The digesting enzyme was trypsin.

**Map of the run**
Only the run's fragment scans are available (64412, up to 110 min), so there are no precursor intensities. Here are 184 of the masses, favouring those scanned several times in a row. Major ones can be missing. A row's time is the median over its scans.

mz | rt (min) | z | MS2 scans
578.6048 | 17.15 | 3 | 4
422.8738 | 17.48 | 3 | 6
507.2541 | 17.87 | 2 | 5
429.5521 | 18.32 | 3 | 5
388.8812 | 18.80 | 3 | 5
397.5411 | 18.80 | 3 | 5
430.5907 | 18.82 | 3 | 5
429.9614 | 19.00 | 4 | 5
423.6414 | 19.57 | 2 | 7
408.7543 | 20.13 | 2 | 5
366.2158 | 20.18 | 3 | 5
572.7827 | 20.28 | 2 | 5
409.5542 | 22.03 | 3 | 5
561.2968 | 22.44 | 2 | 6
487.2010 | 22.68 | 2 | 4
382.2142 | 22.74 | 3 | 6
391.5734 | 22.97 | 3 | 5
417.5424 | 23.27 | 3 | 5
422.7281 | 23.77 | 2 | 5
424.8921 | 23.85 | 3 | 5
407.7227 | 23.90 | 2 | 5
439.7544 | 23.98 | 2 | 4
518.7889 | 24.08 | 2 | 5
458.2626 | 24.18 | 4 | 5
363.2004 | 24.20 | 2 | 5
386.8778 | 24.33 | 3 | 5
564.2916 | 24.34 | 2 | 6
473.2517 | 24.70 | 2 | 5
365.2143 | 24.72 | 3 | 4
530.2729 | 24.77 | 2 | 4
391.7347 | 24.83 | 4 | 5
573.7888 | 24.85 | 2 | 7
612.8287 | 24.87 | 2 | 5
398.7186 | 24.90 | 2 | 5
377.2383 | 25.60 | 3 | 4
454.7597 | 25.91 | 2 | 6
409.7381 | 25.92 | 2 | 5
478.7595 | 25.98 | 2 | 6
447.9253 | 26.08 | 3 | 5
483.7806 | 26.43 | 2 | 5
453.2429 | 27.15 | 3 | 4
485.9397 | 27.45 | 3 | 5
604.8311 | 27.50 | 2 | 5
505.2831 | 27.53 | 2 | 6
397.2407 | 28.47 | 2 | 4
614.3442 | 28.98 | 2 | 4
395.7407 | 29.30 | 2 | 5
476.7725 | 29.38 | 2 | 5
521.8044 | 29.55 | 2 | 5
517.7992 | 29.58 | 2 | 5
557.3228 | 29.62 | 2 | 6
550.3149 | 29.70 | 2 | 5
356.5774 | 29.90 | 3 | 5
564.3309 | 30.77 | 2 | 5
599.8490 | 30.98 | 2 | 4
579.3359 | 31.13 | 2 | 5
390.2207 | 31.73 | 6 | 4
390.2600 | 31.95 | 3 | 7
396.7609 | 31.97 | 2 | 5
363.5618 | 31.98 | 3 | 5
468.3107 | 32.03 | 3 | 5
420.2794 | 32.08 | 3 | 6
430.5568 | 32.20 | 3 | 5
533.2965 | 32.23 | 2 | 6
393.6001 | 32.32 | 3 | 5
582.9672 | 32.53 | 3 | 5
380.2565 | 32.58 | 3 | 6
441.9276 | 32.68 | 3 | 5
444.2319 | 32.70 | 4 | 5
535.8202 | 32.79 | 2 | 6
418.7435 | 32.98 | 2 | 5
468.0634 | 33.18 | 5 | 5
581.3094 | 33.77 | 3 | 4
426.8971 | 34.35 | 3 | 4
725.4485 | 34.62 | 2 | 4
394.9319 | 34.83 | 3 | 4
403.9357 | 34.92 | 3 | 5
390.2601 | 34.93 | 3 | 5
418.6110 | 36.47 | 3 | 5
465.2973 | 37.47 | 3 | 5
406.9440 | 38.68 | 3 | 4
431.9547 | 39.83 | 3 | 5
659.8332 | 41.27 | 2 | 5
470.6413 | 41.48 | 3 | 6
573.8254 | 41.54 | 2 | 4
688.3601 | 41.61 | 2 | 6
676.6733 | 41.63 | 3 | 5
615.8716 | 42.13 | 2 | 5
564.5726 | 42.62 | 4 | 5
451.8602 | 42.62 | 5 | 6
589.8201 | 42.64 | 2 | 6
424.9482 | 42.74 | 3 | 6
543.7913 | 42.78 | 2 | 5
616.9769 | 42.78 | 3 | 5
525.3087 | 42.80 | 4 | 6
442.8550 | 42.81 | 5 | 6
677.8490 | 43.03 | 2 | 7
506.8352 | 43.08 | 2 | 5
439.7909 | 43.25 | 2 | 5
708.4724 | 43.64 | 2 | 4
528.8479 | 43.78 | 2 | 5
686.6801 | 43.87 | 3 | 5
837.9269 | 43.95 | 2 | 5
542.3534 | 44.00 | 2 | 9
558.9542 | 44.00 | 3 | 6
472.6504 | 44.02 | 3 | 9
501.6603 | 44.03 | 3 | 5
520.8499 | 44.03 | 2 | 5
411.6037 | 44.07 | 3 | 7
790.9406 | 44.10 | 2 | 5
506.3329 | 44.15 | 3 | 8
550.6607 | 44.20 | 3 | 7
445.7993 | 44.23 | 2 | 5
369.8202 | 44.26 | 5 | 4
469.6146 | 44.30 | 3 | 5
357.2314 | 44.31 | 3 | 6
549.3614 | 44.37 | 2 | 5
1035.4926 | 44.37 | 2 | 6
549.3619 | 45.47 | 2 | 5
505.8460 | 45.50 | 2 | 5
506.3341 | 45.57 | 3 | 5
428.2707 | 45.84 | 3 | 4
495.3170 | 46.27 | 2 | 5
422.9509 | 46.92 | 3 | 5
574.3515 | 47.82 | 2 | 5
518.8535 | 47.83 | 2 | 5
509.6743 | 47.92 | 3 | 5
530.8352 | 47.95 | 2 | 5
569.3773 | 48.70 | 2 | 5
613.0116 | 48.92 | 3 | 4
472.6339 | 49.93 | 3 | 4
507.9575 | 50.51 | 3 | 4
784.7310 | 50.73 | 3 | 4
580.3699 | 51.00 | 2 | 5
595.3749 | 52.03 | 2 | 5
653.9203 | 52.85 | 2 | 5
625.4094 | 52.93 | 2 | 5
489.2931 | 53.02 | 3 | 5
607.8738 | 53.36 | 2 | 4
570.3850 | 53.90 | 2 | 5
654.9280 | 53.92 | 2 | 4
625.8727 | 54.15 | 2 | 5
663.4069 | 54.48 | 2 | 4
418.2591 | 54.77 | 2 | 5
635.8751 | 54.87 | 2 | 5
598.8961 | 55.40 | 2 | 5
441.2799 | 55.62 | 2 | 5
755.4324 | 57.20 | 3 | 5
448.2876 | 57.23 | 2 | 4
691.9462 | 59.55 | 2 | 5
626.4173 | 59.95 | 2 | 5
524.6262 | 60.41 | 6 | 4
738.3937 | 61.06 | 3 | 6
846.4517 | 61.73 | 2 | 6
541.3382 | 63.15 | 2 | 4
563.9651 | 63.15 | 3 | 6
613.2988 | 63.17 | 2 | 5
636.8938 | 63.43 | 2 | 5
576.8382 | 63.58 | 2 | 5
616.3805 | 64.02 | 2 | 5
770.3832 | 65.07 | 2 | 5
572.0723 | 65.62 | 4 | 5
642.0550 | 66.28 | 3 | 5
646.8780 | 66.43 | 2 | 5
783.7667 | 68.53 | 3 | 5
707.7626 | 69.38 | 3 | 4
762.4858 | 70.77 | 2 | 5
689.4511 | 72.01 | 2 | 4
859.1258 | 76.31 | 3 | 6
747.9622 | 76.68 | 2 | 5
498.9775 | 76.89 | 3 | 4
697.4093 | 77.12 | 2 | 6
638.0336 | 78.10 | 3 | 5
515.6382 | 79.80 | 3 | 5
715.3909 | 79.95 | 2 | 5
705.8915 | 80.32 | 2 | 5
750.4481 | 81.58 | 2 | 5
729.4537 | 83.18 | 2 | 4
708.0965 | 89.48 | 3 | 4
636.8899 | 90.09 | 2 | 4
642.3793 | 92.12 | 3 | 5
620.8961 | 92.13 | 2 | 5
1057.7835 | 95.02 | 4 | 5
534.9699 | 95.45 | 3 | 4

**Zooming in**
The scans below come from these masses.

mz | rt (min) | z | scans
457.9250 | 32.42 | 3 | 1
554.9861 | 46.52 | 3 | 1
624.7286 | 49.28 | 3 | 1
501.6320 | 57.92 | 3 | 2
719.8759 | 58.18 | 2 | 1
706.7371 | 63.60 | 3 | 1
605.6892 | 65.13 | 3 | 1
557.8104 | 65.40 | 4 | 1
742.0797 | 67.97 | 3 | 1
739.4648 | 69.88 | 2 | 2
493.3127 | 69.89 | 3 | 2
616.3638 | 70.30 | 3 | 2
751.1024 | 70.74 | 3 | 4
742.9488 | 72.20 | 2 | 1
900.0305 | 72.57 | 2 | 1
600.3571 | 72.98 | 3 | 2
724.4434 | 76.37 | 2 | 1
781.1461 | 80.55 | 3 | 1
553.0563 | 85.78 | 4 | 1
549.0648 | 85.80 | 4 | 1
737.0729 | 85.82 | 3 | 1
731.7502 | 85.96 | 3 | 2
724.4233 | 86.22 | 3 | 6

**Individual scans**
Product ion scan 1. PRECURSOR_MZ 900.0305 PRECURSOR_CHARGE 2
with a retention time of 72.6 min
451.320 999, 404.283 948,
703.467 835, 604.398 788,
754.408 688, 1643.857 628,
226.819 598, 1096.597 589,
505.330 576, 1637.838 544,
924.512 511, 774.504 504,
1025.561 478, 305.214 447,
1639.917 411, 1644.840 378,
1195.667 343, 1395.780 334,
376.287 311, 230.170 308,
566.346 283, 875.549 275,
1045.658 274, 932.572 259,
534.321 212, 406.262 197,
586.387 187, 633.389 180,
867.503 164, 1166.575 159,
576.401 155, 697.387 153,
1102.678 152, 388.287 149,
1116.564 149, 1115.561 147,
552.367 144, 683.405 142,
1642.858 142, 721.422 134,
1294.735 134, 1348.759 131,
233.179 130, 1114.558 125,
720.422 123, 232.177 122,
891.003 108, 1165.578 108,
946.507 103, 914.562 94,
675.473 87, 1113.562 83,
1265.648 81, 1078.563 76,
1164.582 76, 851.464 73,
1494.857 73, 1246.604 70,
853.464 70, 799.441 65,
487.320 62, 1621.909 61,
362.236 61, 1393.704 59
Peak identities: 451.32: y1 +K(+304.21); 566.35: y2 +D; 697.39: y3 +M; 754.41: y4 +G; 924.51: y6 +GI; 1025.56: y7 +T; 1096.60: y8 +A; 1195.67: y9 +V; 1294.74: y10 +V; 1395.78: y11 +T; 404.28: b1 +(+304.21)-V; 505.33: b2 +T; 604.40: b3 +V; 703.47: b4 +V; 774.50: b5 +A; 875.55: b6 +T; 932.57: b7 +G; 1045.66: b8 +I; 1102.68: b9 +G; 487.32: b2-H2O; 586.39: b3-H2O; 914.56: b7-H2O; 376.29: a1; 576.40: a3; 675.47: a4; 305.21: tag ion
Call: (+304.21)-VTVVATGIGMDK(+304.21)
Confidence in the match: secure, 99%
Not ruled out: n/a

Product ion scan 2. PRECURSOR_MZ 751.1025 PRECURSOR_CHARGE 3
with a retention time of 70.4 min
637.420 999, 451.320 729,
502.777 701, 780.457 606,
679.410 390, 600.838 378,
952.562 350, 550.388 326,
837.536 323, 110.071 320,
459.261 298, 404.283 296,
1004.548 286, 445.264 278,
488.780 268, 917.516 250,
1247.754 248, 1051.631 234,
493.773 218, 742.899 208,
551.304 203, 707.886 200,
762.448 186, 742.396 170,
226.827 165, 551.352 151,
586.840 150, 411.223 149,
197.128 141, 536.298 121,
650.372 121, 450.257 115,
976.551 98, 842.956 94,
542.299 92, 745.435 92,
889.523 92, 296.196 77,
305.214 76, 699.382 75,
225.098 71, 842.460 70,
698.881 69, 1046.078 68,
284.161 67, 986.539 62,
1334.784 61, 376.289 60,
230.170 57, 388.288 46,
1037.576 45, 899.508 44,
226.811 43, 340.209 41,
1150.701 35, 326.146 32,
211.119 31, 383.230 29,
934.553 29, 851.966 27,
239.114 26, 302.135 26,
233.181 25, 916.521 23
Peak identities: 451.32: y1 +K(+304.21); 550.39: y2 +V; 637.42: y3 +S; 837.54: y5 +SI; 952.56: y6 +D; 1051.63: y7 +V; 1150.70: y8 +V; 1247.75: y9 +P; 1334.78: y10 +S; 404.28: b1 +(+304.21)-V; 551.35: b2 +F; 679.41: b3 +Q; 780.46: b4 +T; 917.52: b5 +H; 459.26: b5 2+; 1004.55: b6 +S; 502.78: b6 2+; 551.30: b7 2+ +P; 600.84: b8 2+ +V; 650.37: b9 2+ +V; 707.89: b10 2+ +D; 934.55: y6-H2O; 762.45: b4-H2O; 899.51: b5-H2O; 450.26: b5-H2O 2+; 986.54: b6-H2O; 493.77: b6-H2O 2+; 542.30: b7-H2O 2+; 698.88: b10-H2O 2+; 742.40: b11-H2O 2+; 842.46: b13-H2O 2+; 376.29: a1; 889.52: a5; 976.55: a6; 197.13: int(PV); 211.12: int(TH-CO); 225.10: int(HS); 239.11: int(TH); 284.16: int(SPV); 296.20: int(PVV); 302.14: int(VDS); 326.15: int(THS); 383.23: int(SPVV); 411.22: int(PVVD); 110.07: Imm-H; 305.21: tag ion; 699.38: b10-H2O 2+ isotope; 742.90: b11-H2O 2+ isotope; 842.96: b13-H2O 2+ isotope
Call: (+304.21)-VFQTHSPVVDSISVK(+304.21)
Confidence in the match: secure, 99%
Not ruled out: n/a

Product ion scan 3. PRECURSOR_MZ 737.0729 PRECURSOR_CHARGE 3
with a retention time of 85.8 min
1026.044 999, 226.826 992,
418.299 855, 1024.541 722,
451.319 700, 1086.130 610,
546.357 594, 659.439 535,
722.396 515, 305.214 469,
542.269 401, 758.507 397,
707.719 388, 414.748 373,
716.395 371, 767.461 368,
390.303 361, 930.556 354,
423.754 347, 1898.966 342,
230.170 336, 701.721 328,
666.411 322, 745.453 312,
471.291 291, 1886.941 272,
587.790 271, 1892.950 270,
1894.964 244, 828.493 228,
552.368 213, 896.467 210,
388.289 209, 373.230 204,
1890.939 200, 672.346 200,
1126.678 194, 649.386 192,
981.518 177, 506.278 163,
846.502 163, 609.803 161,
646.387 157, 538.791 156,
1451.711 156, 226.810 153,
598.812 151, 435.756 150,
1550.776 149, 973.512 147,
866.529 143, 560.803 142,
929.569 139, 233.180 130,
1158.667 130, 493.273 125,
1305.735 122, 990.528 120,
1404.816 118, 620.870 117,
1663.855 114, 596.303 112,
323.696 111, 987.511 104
Peak identities: 451.32: y1 +K(+304.21); 552.37: y2 +T; 666.41: y3 +N; 767.46: y4 +T; 866.53: y5 +V; 1126.68: y7 +LF; 1451.71: y10 +GDD(+37.95); 1550.78: y11 +V; 1663.86: y12 +L; 896.47: y13 2+ +Q; 418.30: b1 +(+304.21)-I; 546.36: b2 +Q; 659.44: b3 +L; 758.51: b4 +V; 930.56: b6 +GD; 649.39: y3-NH3; 390.30: a1; 305.21: tag ion
Call: (+304.21)-IQLVGDDLFVTNTK(+304.21) plus a calcium ion in place of two protons (+37.947 Da), site not determined
Confidence in the match: probable, 90%
Not ruled out: n/a

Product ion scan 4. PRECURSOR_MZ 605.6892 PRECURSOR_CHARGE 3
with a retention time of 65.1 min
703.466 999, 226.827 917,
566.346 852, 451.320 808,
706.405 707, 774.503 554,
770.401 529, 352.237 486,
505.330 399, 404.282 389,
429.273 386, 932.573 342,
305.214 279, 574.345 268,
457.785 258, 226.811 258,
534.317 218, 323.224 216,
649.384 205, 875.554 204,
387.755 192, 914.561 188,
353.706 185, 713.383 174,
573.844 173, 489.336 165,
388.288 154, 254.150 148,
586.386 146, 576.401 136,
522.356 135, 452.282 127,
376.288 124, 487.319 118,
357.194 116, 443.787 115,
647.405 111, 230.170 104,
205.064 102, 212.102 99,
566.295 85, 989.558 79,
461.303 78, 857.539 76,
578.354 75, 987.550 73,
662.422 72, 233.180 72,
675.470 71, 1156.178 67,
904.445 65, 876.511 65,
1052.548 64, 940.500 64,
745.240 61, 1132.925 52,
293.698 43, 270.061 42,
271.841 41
Against scan 1, this peptide measures about 16.00 Da heavier. Recurring here: that scan's b1, b2, b4, b5, b6, b7, y1 and y2. Moved by the same mass: that scan's y3 to 713.38, y4 to 770.40, y6 to 940.50.
Peak identities: 451.32: y1 +K(+304.21); 566.35: y2 +D; 713.38: y3 +M(+15.99); 357.19: y3 2+; 770.40: y4 +G; 940.50: y6 +GI; 404.28: b1 +(+304.21)-V; 505.33: b2 +T; 703.47: b4 +VV; 774.50: b5 +A; 875.55: b6 +T; 932.57: b7 +G; 649.38: y3-CH4SO; 706.41: y4-CH4SO; 876.51: y6-CH4SO; 487.32: b2-H2O; 586.39: b3-H2O; 857.54: b6-H2O; 914.56: b7-H2O; 376.29: a1; 576.40: a3; 675.47: a4; 205.06: int(GM(+15.99)); 305.21: tag ion
Call: (+304.21)-VTVVATGIGM(+15.99)DK(+304.21)
Confidence in the match: secure, 99%
Not ruled out: n/a

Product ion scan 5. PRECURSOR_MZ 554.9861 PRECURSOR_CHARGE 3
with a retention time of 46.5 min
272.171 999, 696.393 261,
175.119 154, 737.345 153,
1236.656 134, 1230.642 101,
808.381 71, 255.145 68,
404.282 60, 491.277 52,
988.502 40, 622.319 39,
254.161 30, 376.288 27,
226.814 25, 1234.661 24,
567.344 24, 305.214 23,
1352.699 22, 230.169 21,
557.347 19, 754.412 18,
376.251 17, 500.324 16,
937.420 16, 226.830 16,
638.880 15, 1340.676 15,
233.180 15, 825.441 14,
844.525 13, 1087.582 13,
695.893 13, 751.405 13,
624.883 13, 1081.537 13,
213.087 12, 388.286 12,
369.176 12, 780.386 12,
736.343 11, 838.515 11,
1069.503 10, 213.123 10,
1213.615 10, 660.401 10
Peak identities: 175.12: y1 +R; 272.17: y2 +P; 404.28: b1 +(+304.21)-V; 567.34: b2 +Y; 500.32: b3 2+ +K(+304.21); 557.35: b4 2+ +N; 638.88: b5 2+ +Y; 696.39: b6 2+ +D; 254.16: y2-H2O; 255.15: y2-NH3; 376.29: a1; 213.09: int(DP); 825.44: int(K(+304.21)NYD); 305.21: tag ion
Call: (+304.21)-VYK(+304.21)NYDPR
Confidence in the match: secure, 99%
Not ruled out: n/a

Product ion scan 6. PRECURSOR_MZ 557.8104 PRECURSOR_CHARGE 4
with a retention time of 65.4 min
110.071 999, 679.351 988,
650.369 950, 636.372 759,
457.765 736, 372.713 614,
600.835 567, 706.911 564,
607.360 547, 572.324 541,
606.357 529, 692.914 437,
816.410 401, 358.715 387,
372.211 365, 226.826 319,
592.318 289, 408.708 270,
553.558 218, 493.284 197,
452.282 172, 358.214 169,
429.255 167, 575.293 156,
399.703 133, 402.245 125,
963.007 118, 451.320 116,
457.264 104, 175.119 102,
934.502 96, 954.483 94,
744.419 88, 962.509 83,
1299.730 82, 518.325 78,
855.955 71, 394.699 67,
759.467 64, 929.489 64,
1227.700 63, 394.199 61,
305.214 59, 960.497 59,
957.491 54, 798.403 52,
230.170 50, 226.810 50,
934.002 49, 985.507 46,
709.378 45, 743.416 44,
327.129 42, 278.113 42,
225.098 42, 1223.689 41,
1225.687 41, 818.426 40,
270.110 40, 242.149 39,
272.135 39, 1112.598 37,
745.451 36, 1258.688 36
Peak identities: 175.12: y1 +R; 402.25: y3 +LN; 592.32: y4 +W(+3.99); 679.35: y5 +S; 816.41: y6 +H; 408.71: y6 2+; 929.49: y7 +I; 855.96: y15 2+; 934.00: y17 2+ +GV; 518.33: b3 +(+304.21)-GGV; 572.32: b9 2+; 600.84: b10 2+ +G; 1299.73: b11 +V; 650.37: b11 2+; 706.91: b12 2+ +I; 272.14: y2-NH3; 575.29: y4-NH3; 798.40: y6-H2O; 399.70: y6-H2O 2+; 553.56: p-NH3 4+; 743.42: p 3+; 225.10: int(HS); 270.11: int(PGD); 278.11: int(SW(+3.99)); 327.13: int(PGDG); 110.07: Imm-H; 305.21: tag ion; 934.50: y17 2+ isotope
Call: (+304.21)-GGVSLRPGDGVIHSW(+3.99)LNR
Confidence in the match: probable, 90%
Not ruled out: n/a

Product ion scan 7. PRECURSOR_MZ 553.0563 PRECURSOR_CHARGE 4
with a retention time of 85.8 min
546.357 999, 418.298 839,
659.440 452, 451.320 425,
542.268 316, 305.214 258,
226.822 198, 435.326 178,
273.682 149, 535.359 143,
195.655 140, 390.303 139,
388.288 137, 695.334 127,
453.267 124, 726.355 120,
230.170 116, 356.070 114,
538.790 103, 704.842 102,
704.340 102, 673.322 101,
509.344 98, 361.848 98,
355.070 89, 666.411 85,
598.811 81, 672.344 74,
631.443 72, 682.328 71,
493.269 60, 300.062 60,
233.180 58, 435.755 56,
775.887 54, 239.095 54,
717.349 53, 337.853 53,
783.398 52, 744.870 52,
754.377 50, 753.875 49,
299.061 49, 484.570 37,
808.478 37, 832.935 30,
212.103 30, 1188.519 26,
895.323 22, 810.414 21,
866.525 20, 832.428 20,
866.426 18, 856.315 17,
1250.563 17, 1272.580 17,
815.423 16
Same neutral mass as scan 3, in a different charge state and at about the same time. A modification may sit on another residue here, which would move the fragments between the two sites. The peaks in common include that scan's b1, b2, b3, y1, y3 and y5.
Peak identities: 451.32: y1 +K(+304.21); 666.41: y3 +NT; 866.53: y5 +VT; 726.36: y10 2+; 775.89: y11 2+ +V; 832.43: y12 2+ +L; 418.30: b1 +(+304.21)-I; 546.36: b2 +Q; 659.44: b3 +L; 717.35: y10-H2O 2+; 390.30: a1; 631.44: a3; 305.21: tag ion; 832.94: y12 2+ isotope
Call: (+304.21)-IQLVGDDLFVTNTK(+304.21) + a calcium ion in place of two protons (+37.947 Da) (site open)
Confidence in the match: probable, 90%
Not ruled out: n/a

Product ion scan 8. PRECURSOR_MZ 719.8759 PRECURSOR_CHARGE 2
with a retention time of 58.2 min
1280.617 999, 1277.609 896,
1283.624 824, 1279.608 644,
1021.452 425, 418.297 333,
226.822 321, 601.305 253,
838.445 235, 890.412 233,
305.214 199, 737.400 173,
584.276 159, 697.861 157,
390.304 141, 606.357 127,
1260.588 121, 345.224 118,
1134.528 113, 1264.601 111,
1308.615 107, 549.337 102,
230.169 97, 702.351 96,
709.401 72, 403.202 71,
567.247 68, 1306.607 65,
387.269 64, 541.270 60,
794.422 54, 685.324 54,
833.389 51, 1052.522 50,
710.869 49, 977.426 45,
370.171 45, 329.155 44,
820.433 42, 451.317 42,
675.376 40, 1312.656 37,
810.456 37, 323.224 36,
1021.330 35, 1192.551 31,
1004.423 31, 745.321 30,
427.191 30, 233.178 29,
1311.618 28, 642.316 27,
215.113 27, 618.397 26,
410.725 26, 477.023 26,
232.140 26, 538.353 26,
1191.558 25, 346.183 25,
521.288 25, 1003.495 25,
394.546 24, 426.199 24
Peak identities: 232.14: y2 +GR; 346.18: y3 +N; 403.20: y4 +G; 601.31: y6 +PT; 702.35: y7 +T; 833.39: y8 +M; 890.41: y9 +G; 1021.45: y10 +M; 418.30: b1 +(+304.21)-L; 549.34: b2 +M; 606.36: b3 +G; 737.40: b4 +M; 838.45: b5 +T; 215.11: y2-NH3; 329.16: y3-NH3; 584.28: y6-NH3; 685.32: y7-NH3; 1004.42: y10-NH3; 820.43: b5-H2O; 390.30: a1; 709.40: a4; 810.46: a5; 710.87: p-H2O 2+; 370.17: int(PTGN); 427.19: int(PTGNG); 305.21: tag ion
Call: (+304.21)-LMGMTPTGNGR
Confidence in the match: secure, 99%
Not ruled out: n/a

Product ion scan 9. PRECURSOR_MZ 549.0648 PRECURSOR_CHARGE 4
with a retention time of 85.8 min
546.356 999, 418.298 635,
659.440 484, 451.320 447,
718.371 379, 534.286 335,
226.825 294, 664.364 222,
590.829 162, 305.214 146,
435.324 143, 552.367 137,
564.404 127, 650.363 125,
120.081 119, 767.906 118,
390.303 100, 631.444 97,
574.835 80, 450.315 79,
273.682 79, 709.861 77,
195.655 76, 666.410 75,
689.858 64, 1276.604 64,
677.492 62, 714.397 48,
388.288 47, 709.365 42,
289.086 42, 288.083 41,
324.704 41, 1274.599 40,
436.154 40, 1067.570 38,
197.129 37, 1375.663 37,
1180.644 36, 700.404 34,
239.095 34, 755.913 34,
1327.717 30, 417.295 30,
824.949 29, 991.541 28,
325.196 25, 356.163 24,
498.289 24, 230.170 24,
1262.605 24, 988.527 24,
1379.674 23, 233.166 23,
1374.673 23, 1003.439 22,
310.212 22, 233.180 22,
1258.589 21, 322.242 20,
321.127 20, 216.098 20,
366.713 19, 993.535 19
Against scan 7, the neutral mass is about 15.97 Da lighter. Shared peaks include scan 7's b1, b2, b3, y1 and y3. Moved by the same mass, divided by the ion's charge: scan 7's y10 2+ to 718.37, y11 2+ to 767.91.
Peak identities: 451.32: y1 +K(+304.21); 552.37: y2 +T; 666.41: y3 +N; 689.86: y9 2+; 718.37: y10 2+ +G; 767.91: y11 2+ +V; 418.30: b1 +(+304.21)-I; 546.36: b2 +Q; 659.44: b3 +L; 1067.57: b7; 1180.64: b8 +L; 1327.72: b9 +F; 324.70: y3-H2O 2+; 325.20: y3-NH3 2+; 709.37: y10-H2O 2+; 709.86: y10-NH3 2+; 390.30: a1; 631.44: a3; 216.10: int(TN); 120.08: Imm-F; 305.21: tag ion
Call: (+304.21)-IQLVGDDLFVTNTK(+304.21), carrying a sodium ion in place of a proton (+21.982 Da) at an undetermined site
Confidence in the match: probable, 90%
Not ruled out: n/a

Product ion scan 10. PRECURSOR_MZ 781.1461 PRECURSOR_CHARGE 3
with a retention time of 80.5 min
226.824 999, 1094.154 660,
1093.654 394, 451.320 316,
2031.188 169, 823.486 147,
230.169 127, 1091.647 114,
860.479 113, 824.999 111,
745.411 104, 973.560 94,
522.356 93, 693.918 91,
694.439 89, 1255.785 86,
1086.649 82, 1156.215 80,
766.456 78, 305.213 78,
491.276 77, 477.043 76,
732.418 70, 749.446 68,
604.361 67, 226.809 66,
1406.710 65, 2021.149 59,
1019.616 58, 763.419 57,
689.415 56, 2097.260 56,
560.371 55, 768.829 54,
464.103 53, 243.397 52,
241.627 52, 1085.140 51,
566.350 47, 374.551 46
Peak identities: 451.32: y1 +K(+304.21); 522.36: y2 +A; 694.44: y4 +TA; 823.49: y5 +E; 1255.79: y6 +K(+304.21); 491.28: b2 +(+304.21)-GE; 604.36: b3 +L; 732.42: b4 +Q; 860.48: b5 +Q; 973.56: b6 +L; 1086.65: b7 +I; 305.21: tag ion
Call: (+304.21)-GELQQLIK(+304.21)ETAAK(+304.21)
Confidence in the match: secure, 99%
Not ruled out: n/a

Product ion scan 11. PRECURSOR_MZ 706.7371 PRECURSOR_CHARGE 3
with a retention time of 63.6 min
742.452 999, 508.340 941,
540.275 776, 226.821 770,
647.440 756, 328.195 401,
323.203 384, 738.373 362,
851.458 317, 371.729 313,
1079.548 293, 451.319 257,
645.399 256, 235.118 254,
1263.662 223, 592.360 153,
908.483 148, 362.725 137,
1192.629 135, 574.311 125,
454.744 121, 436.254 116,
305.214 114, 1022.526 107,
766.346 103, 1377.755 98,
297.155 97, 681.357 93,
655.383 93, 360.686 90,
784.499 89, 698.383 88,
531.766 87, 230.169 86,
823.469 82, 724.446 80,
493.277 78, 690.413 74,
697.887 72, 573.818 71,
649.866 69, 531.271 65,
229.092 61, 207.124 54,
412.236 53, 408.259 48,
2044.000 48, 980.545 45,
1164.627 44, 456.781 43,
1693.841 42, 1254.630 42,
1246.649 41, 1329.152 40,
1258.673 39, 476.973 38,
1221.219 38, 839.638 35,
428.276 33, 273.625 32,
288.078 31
Peak identities: 451.32: y1 +K(+304.21); 508.34: y2 +G; 645.40: y3 +H; 323.20: y3 2+; 742.45: y4 +P; 371.73: y4 2+; 428.28: y5 2+ +I; 436.25: b1 +(+304.21)-M; 493.28: b2 +G; 681.36: b4 +ST; 738.37: b5 +G; 851.46: b6 +I; 908.48: b7 +G; 1022.53: b8 +N; 1079.55: b9 +G; 1192.63: b10 +I; 1263.66: b11 +A; 724.45: y4-H2O; 1246.65: b11-NH3; 408.26: a1; 823.47: a6; 1164.63: a10; 207.12: int(PH-CO); 229.09: int(GNG); 235.12: int(PH); 305.21: tag ion
Call: (+304.21)-MGSTGIGNGIAIPHGK(+304.21)
Confidence in the match: secure, 99%
Not ruled out: n/a

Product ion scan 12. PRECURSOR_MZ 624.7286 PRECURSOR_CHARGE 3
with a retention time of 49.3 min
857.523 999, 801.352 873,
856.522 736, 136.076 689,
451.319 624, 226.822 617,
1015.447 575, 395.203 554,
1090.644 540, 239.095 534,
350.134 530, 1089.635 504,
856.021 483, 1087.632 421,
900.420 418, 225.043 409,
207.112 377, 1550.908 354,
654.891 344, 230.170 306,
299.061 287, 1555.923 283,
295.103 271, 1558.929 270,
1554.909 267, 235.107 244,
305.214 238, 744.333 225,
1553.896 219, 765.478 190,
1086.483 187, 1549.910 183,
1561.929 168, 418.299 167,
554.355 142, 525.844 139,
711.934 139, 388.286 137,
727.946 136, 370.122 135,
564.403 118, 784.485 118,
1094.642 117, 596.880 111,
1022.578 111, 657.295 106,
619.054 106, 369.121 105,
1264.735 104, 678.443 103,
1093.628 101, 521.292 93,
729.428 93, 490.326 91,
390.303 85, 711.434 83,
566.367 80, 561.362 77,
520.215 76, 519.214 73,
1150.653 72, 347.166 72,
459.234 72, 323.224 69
Peak identities: 451.32: y1 +K(+304.21); 564.40: y2 +I; 678.44: y3 +N; 765.48: y4 +S; 1022.58: y6 +EQ; 727.95: y7 2+ +K(+304.21); 418.30: b1 +(+304.21)-L; 490.33: b3 2+ +K(+304.21)E; 554.36: b4 2+ +Q; 654.89: b6 2+ +SN; 711.43: b7 2+ +I; 390.30: a1; 619.05: p-NH3 3+; 305.21: tag ion; 711.93: b7 2+ isotope
Call: (+304.21)-LK(+304.21)EQSNIK(+304.21)
Confidence in the match: probable, 90%
Not ruled out: n/a

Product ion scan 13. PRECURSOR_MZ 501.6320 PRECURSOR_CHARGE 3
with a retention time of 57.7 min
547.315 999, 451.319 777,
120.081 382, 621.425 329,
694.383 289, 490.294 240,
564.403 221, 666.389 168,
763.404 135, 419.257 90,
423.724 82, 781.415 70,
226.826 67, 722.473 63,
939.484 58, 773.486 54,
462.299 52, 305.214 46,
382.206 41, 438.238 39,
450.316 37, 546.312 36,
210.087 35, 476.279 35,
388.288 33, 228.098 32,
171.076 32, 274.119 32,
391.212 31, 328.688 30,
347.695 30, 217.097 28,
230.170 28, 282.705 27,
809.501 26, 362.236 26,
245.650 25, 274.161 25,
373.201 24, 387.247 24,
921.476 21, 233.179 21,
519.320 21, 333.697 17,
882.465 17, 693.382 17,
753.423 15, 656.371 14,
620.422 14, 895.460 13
Peak identities: 451.32: y1 +K(+304.21); 564.40: y2 +L; 282.71: y2 2+; 621.43: y3 +G; 722.47: y4 +T; 809.50: y5 +S; 362.24: b1 +(+304.21)-G; 419.26: b2 +G; 490.29: b3 +A; 547.32: b4 +G; 694.38: b5 +F; 781.42: b6 +S; 882.47: b7 +T; 939.48: b8 +G; 763.40: b6-H2O; 921.48: b8-H2O; 462.30: a3; 519.32: a4; 666.39: a5; 753.42: a6; 120.08: Imm-F; 305.21: tag ion
Call: (+304.21)-GGAGFSTGLK(+304.21)
Confidence in the match: secure, 99%
Not ruled out: n/a

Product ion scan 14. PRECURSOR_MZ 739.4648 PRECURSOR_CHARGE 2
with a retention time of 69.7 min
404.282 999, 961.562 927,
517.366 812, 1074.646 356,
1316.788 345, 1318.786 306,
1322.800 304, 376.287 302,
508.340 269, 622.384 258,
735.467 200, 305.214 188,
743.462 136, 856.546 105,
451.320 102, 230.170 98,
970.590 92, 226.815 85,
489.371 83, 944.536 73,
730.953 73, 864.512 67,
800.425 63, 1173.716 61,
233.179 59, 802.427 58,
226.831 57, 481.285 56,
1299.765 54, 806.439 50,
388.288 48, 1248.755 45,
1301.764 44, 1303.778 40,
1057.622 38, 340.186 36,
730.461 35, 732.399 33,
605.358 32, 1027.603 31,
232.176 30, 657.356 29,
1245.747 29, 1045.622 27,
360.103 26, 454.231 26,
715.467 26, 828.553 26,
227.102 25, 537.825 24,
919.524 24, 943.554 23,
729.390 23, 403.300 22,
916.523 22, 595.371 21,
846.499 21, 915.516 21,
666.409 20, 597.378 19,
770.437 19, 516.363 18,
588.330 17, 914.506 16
Peak identities: 451.32: y1 +K(+304.21); 508.34: y2 +G; 622.38: y3 +N; 735.47: y4 +L; 864.51: y5 +E; 961.56: y6 +P; 481.29: y6 2+; 1074.65: y7 +L; 537.83: y7 2+; 404.28: b1 +(+304.21)-V; 517.37: b2 +L; 743.46: b4 +PE; 856.55: b5 +L; 970.59: b6 +N; 1027.60: b7 +G; 605.36: y3-NH3; 846.50: y5-H2O; 943.55: y6-H2O; 944.54: y6-NH3; 1057.62: y7-NH3; 376.29: a1; 489.37: a2; 715.47: a4; 828.55: a5; 730.46: p-H2O 2+; 730.95: p-NH3 2+; 227.10: int(PE); 340.19: int(LPE); 454.23: int(PELN); 305.21: tag ion
Call: (+304.21)-VLPELNGK(+304.21)
Confidence in the match: probable, 95%
Not ruled out: n/a

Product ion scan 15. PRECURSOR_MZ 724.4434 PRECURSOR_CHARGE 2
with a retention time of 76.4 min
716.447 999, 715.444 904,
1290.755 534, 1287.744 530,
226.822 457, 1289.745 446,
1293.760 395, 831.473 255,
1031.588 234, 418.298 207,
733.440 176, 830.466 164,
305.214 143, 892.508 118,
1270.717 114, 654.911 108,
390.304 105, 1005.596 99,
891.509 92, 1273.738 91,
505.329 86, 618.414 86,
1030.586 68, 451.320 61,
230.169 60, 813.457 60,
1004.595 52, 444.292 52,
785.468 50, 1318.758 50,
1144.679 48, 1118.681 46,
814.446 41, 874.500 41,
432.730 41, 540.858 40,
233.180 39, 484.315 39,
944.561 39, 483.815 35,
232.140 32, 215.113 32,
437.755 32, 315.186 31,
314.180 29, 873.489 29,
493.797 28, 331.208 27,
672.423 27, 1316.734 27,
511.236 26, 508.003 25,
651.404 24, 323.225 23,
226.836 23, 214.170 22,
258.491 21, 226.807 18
Peak identities: 232.14: y2 +GR; 331.21: y3 +V; 444.29: y4 +I; 715.44: y7 +GTI; 830.47: y8 +N(+0.98); 1030.59: y10 +SL; 418.30: b1 +(+304.21)-L; 505.33: b2 +S; 618.41: b3 +L; 733.44: b4 +N(+0.98); 891.51: b6 +GT; 1004.60: b7 +I; 215.11: y2-NH3; 314.18: y3-NH3; 390.30: a1; 305.21: tag ion
Call: (+304.21)-LSLN(+0.98)GTIIVGR
Confidence in the match: secure, 99%
Not ruled out: n/a

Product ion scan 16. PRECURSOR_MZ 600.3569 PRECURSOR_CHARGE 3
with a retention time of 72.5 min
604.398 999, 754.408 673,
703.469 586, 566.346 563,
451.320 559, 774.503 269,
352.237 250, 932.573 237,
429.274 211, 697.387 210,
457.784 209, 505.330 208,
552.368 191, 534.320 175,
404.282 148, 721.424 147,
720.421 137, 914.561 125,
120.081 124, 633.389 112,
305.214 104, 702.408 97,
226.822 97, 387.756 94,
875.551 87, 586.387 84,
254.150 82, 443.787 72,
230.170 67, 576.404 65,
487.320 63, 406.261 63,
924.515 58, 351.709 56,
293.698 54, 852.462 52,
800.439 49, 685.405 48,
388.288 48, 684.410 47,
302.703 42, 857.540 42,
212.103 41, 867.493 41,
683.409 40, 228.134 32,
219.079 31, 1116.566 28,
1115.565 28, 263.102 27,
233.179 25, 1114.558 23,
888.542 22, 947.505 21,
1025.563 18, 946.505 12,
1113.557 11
Same neutral mass as scan 1, at another charge and at about the same time. The peaks in common include scan 1's b6, b7, y1, y2, y3, y4, y6 and y7.
Peak identities: 451.32: y1 +K(+304.21); 566.35: y2 +D; 697.39: y3 +M; 754.41: y4 +G; 867.49: y5 +I; 924.52: y6 +G; 1025.56: y7 +T; 404.28: b1 +(+304.21)-V; 505.33: b2 +T; 604.40: b3 +V; 703.47: b4 +V; 774.50: b5 +A; 875.55: b6 +T; 932.57: b7 +G; 487.32: b2-H2O; 586.39: b3-H2O; 857.54: b6-H2O; 914.56: b7-H2O; 576.40: a3; 228.13: int(GIG); 305.21: tag ion
Call: (+304.21)-VTVVATGIGMDK(+304.21)
Confidence in the match: secure, 99%
Not ruled out: n/a
Apparently also in the isolation window: (+304.21)-TQVSMFDMTK(+304.21)/3 at m/z 599.32, with 534.32: b2; 552.37: y2; 633.39: b3; 683.41: y3; 720.42: b4; 1113.56: b7

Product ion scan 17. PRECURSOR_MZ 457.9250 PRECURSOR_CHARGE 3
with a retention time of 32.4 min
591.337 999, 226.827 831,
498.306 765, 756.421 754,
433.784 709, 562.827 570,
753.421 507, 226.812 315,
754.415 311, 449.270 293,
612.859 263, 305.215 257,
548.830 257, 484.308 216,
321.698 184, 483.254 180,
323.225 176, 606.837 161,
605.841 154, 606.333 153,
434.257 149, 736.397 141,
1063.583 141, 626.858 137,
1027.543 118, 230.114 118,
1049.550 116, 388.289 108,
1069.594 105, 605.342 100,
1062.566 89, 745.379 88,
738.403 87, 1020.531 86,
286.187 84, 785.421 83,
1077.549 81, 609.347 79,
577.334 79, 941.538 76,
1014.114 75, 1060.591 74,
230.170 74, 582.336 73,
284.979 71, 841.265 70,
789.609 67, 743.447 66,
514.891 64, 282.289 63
Peak identities: 434.26: b1 +(+304.21)-E; 433.78: b2 2+ +K(+304.21); 498.31: b3 2+ +E; 562.83: b4 2+ +E; 591.34: b5 2+ +G; 626.86: b6 2+ +A; 230.11: y3-H2O; 582.34: b5-H2O 2+; 305.22: tag ion
Call: (+304.21)-EK(+304.21)EEGAT
Confidence in the match: probable, 95%
Not ruled out: n/a

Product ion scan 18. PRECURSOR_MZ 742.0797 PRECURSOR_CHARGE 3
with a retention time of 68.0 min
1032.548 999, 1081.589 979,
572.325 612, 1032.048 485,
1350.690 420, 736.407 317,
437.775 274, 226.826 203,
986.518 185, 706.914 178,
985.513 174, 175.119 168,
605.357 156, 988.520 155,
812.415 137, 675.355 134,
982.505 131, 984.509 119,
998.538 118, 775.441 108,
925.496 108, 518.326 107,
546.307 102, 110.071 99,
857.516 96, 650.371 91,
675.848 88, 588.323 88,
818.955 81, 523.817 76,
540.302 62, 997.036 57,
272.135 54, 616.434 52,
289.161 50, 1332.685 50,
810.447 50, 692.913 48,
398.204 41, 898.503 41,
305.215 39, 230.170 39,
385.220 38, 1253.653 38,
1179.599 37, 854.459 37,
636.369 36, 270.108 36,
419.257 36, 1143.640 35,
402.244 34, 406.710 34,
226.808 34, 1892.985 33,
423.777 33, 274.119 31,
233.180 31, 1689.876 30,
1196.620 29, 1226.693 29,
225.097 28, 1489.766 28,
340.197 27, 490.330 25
Against scan 6, this peptide measures about 4.00 Da lighter. The peaks in common include that scan's b3, b9 2+, b11 2+, b12 2+, y1 and y3. Moved by the same mass, divided by the ion's charge: that scan's y4 to 588.32, y5 to 675.36, y6 to 812.42, y6 2+ to 406.71, y7 to 925.50.
Peak identities: 175.12: y1 +R; 289.16: y2 +N; 402.24: y3 +L; 588.32: y4 +W; 675.36: y5 +S; 812.42: y6 +H; 406.71: y6 2+; 925.50: y7 +I; 1081.59: y9 +GV; 1196.62: y10 +D; 1350.69: y12 +PG; 675.85: y12 2+; 810.45: y14 2+ +LR; 419.26: b2 +(+304.21)-GG; 518.33: b3 +V; 605.36: b4 +S; 437.78: b6 2+ +LR; 1143.64: b9 +PGD; 572.33: b9 2+; 650.37: b11 2+ +GV; 706.91: b12 2+ +I; 775.44: b13 2+ +H; 818.96: b14 2+ +S; 272.14: y2-NH3; 385.22: y3-NH3; 1179.60: y10-NH3; 1332.69: y12-H2O; 1489.77: y13-NH3; 1689.88: y15-NH3; 857.52: b6-NH3; 490.33: a3; 736.41: p-NH3 3+; 225.10: int(HS); 270.11: int(PGD); 274.12: int(SW); 110.07: Imm-H; 305.22: tag ion
Call: (+304.21)-GGVSLRPGDGVIHSWLNR
Confidence in the match: secure, 99%
Not ruled out: n/a

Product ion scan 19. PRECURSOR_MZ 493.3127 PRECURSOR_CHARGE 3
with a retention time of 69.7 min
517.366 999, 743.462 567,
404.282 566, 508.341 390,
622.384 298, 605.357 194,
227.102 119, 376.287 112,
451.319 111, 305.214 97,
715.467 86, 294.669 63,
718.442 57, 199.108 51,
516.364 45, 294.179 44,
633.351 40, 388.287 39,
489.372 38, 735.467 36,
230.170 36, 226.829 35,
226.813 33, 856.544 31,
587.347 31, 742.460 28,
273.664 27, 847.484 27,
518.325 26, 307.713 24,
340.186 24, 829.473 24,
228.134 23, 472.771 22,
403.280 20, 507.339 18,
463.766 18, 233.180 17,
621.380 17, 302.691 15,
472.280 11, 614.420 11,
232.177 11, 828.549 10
The same neutral mass as scan 14, at another charge and at about the same time. Recurring here: that scan's b1, b2, b4, b5, y1, y2, y3 and y4.
Peak identities: 451.32: y1 +K(+304.21); 508.34: y2 +G; 622.38: y3 +N; 735.47: y4 +L; 404.28: b1 +(+304.21)-V; 517.37: b2 +L; 614.42: b3 +P; 743.46: b4 +E; 856.54: b5 +L; 605.36: y3-NH3; 718.44: y4-NH3; 847.48: y5-NH3; 472.28: y6-H2O 2+; 472.77: y6-NH3 2+; 376.29: a1; 489.37: a2; 715.47: a4; 828.55: a5; 199.11: int(PE-CO); 227.10: int(PE); 228.13: int(LN); 340.19: int(LPE); 305.21: tag ion
Call: (+304.21)-VLPELNGK(+304.21)
Confidence in the match: probable, 95%
Not ruled out: n/a

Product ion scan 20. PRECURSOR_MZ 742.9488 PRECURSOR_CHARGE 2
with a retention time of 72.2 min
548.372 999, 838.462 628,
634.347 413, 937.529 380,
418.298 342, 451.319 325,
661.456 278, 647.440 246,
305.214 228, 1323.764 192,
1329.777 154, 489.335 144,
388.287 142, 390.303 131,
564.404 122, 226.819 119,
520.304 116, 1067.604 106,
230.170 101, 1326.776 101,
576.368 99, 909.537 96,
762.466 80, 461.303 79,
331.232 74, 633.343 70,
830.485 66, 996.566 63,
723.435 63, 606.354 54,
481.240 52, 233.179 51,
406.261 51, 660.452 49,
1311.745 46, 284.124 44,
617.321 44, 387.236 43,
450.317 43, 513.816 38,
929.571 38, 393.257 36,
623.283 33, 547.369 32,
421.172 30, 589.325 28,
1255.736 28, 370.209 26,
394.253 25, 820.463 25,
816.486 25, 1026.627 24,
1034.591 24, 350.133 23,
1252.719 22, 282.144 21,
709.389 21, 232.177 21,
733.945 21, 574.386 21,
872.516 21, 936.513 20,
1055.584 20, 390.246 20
Peak identities: 451.32: y1 +K(+304.21); 548.37: y2 +P; 647.44: y3 +V; 762.47: y4 +D; 909.54: y5 +F; 996.57: y6 +S; 1067.60: y7 +A; 418.30: b1 +(+304.21)-I; 489.34: b2 +A; 576.37: b3 +S; 723.44: b4 +F; 838.46: b5 +D; 937.53: b6 +V; 1034.59: b7 +P; 390.30: a1; 733.95: p-H2O 2+; 350.13: int(SFD); 421.17: int(ASFD); 305.21: tag ion
Call: (+304.21)-IASFDVPK(+304.21)
Confidence in the match: secure, 99%
Not ruled out: n/a

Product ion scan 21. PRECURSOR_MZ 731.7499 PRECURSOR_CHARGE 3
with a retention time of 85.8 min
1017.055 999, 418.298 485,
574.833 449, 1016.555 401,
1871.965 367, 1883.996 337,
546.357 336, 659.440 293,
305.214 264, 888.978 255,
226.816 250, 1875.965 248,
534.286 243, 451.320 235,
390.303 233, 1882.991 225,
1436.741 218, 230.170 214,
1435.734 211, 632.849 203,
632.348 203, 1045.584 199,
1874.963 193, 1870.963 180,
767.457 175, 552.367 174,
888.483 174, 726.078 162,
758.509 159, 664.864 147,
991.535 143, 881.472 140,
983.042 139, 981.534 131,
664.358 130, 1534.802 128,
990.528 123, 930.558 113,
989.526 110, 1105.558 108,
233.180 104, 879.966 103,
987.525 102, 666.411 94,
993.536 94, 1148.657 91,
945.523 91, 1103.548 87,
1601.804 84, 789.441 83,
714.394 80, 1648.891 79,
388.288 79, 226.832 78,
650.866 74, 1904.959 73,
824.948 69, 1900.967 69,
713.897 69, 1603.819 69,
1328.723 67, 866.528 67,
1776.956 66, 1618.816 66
Peak identities: -
Call: no peptide assigned

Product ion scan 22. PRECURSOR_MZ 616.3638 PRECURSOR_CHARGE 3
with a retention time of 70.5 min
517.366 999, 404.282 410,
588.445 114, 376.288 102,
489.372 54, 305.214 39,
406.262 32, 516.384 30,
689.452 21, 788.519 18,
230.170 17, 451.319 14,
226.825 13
Peak identities: 451.32: y1 +K(+304.21); 406.26: b1 +(+304.21)-T; 689.45: b4 +ILG; 788.52: b5 +V; 305.21: tag ion
Call: (+304.21)-TILGVYQETSK(+304.21)
Confidence in the match: probable, 90%
Not ruled out: n/a

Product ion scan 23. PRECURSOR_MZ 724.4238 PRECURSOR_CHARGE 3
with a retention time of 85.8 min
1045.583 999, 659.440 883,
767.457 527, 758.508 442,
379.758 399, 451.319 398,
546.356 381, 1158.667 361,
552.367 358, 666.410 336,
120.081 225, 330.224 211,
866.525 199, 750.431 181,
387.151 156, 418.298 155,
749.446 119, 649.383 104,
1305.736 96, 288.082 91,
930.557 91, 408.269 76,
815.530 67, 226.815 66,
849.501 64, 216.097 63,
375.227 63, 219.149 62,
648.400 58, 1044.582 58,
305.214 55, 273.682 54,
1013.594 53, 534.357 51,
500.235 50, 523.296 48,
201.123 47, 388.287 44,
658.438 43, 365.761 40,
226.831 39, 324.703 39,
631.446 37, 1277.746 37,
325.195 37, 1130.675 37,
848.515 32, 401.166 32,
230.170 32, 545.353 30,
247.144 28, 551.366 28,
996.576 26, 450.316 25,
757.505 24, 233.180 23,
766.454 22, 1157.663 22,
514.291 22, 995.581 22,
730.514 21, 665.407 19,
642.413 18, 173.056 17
Against scan 9, this peptide measures about 21.98 Da lighter. Recurring here: that scan's b1, b2, b3, y1, y2 and y3. Moved by the same mass: that scan's b7 to 1045.58, b8 to 1158.67, b9 to 1305.74.
Peak identities: 451.32: y1 +K(+304.21); 552.37: y2 +T; 666.41: y3 +N; 767.46: y4 +T; 866.53: y5 +V; 1013.59: y6 +F; 418.30: b1 +(+304.21)-I; 546.36: b2 +Q; 659.44: b3 +L; 758.51: b4 +V; 815.53: b5 +G; 930.56: b6 +D; 1045.58: b7 +D; 1158.67: b8 +L; 1305.74: b9 +F; 534.36: y2-H2O; 648.40: y3-H2O; 649.38: y3-NH3; 324.70: y3-H2O 2+; 325.20: y3-NH3 2+; 749.45: y4-H2O; 750.43: y4-NH3; 375.23: y4-H2O 2+; 848.52: y5-H2O; 849.50: y5-NH3; 995.58: y6-H2O; 996.58: y6-NH3; 642.41: b3-NH3; 631.45: a3; 730.51: a4; 1130.68: a8; 1277.75: a9; 173.06: int(GD); 201.12: int(VT); 216.10: int(TN); 219.15: int(FV-CO); 247.14: int(FV); 288.08: int(GDD); 387.15: int(VGDD); 401.17: int(GDDL); 120.08: Imm-F; 305.21: tag ion
Call: (+304.21)-IQLVGDDLFVTNTK(+304.21)
Confidence in the match: secure, 99%
Not ruled out: n/a

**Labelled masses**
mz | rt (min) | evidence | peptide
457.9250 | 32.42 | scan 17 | (+304.21)-EK(+304.21)EEGAT
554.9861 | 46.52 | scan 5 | (+304.21)-VYK(+304.21)NYDPR
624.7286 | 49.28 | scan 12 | (+304.21)-LK(+304.21)EQSNIK(+304.21)
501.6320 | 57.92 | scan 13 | (+304.21)-GGAGFSTGLK(+304.21)
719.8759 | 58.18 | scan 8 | (+304.21)-LMGMTPTGNGR
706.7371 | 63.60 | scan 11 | (+304.21)-MGSTGIGNGIAIPHGK(+304.21)
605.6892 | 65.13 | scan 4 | (+304.21)-VTVVATGIGM(+15.99)DK(+304.21)
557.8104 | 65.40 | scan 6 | (+304.21)-GGVSLRPGDGVIHSW(+3.99)LNR
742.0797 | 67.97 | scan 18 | (+304.21)-GGVSLRPGDGVIHSWLNR
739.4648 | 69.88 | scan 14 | (+304.21)-VLPELNGK(+304.21)
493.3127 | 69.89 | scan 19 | (+304.21)-VLPELNGK(+304.21)
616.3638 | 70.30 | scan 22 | (+304.21)-TILGVYQETSK(+304.21)
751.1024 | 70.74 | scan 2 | (+304.21)-VFQTHSPVVDSISVK(+304.21)
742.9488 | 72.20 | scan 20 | (+304.21)-IASFDVPK(+304.21)
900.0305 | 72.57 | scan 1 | (+304.21)-VTVVATGIGMDK(+304.21)
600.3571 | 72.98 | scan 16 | (+304.21)-VTVVATGIGMDK(+304.21)
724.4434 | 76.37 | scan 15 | (+304.21)-LSLN(+0.98)GTIIVGR
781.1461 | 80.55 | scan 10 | (+304.21)-GELQQLIK(+304.21)ETAAK(+304.21)
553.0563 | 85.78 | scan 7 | (+304.21)-IQLVGDDLFVTNTK(+304.21), carrying a calcium ion in place of two protons (+37.947 Da) at an undetermined site
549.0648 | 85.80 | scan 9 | (+304.21)-IQLVGDDLFVTNTK(+304.21) + a sodium ion in place of a proton (+21.982 Da) (site open)
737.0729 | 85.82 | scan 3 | (+304.21)-IQLVGDDLFVTNTK(+304.21) + a calcium ion in place of two protons (+37.947 Da) (site open)
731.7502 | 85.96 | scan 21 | unknown
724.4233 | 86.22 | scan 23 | (+304.21)-IQLVGDDLFVTNTK(+304.21)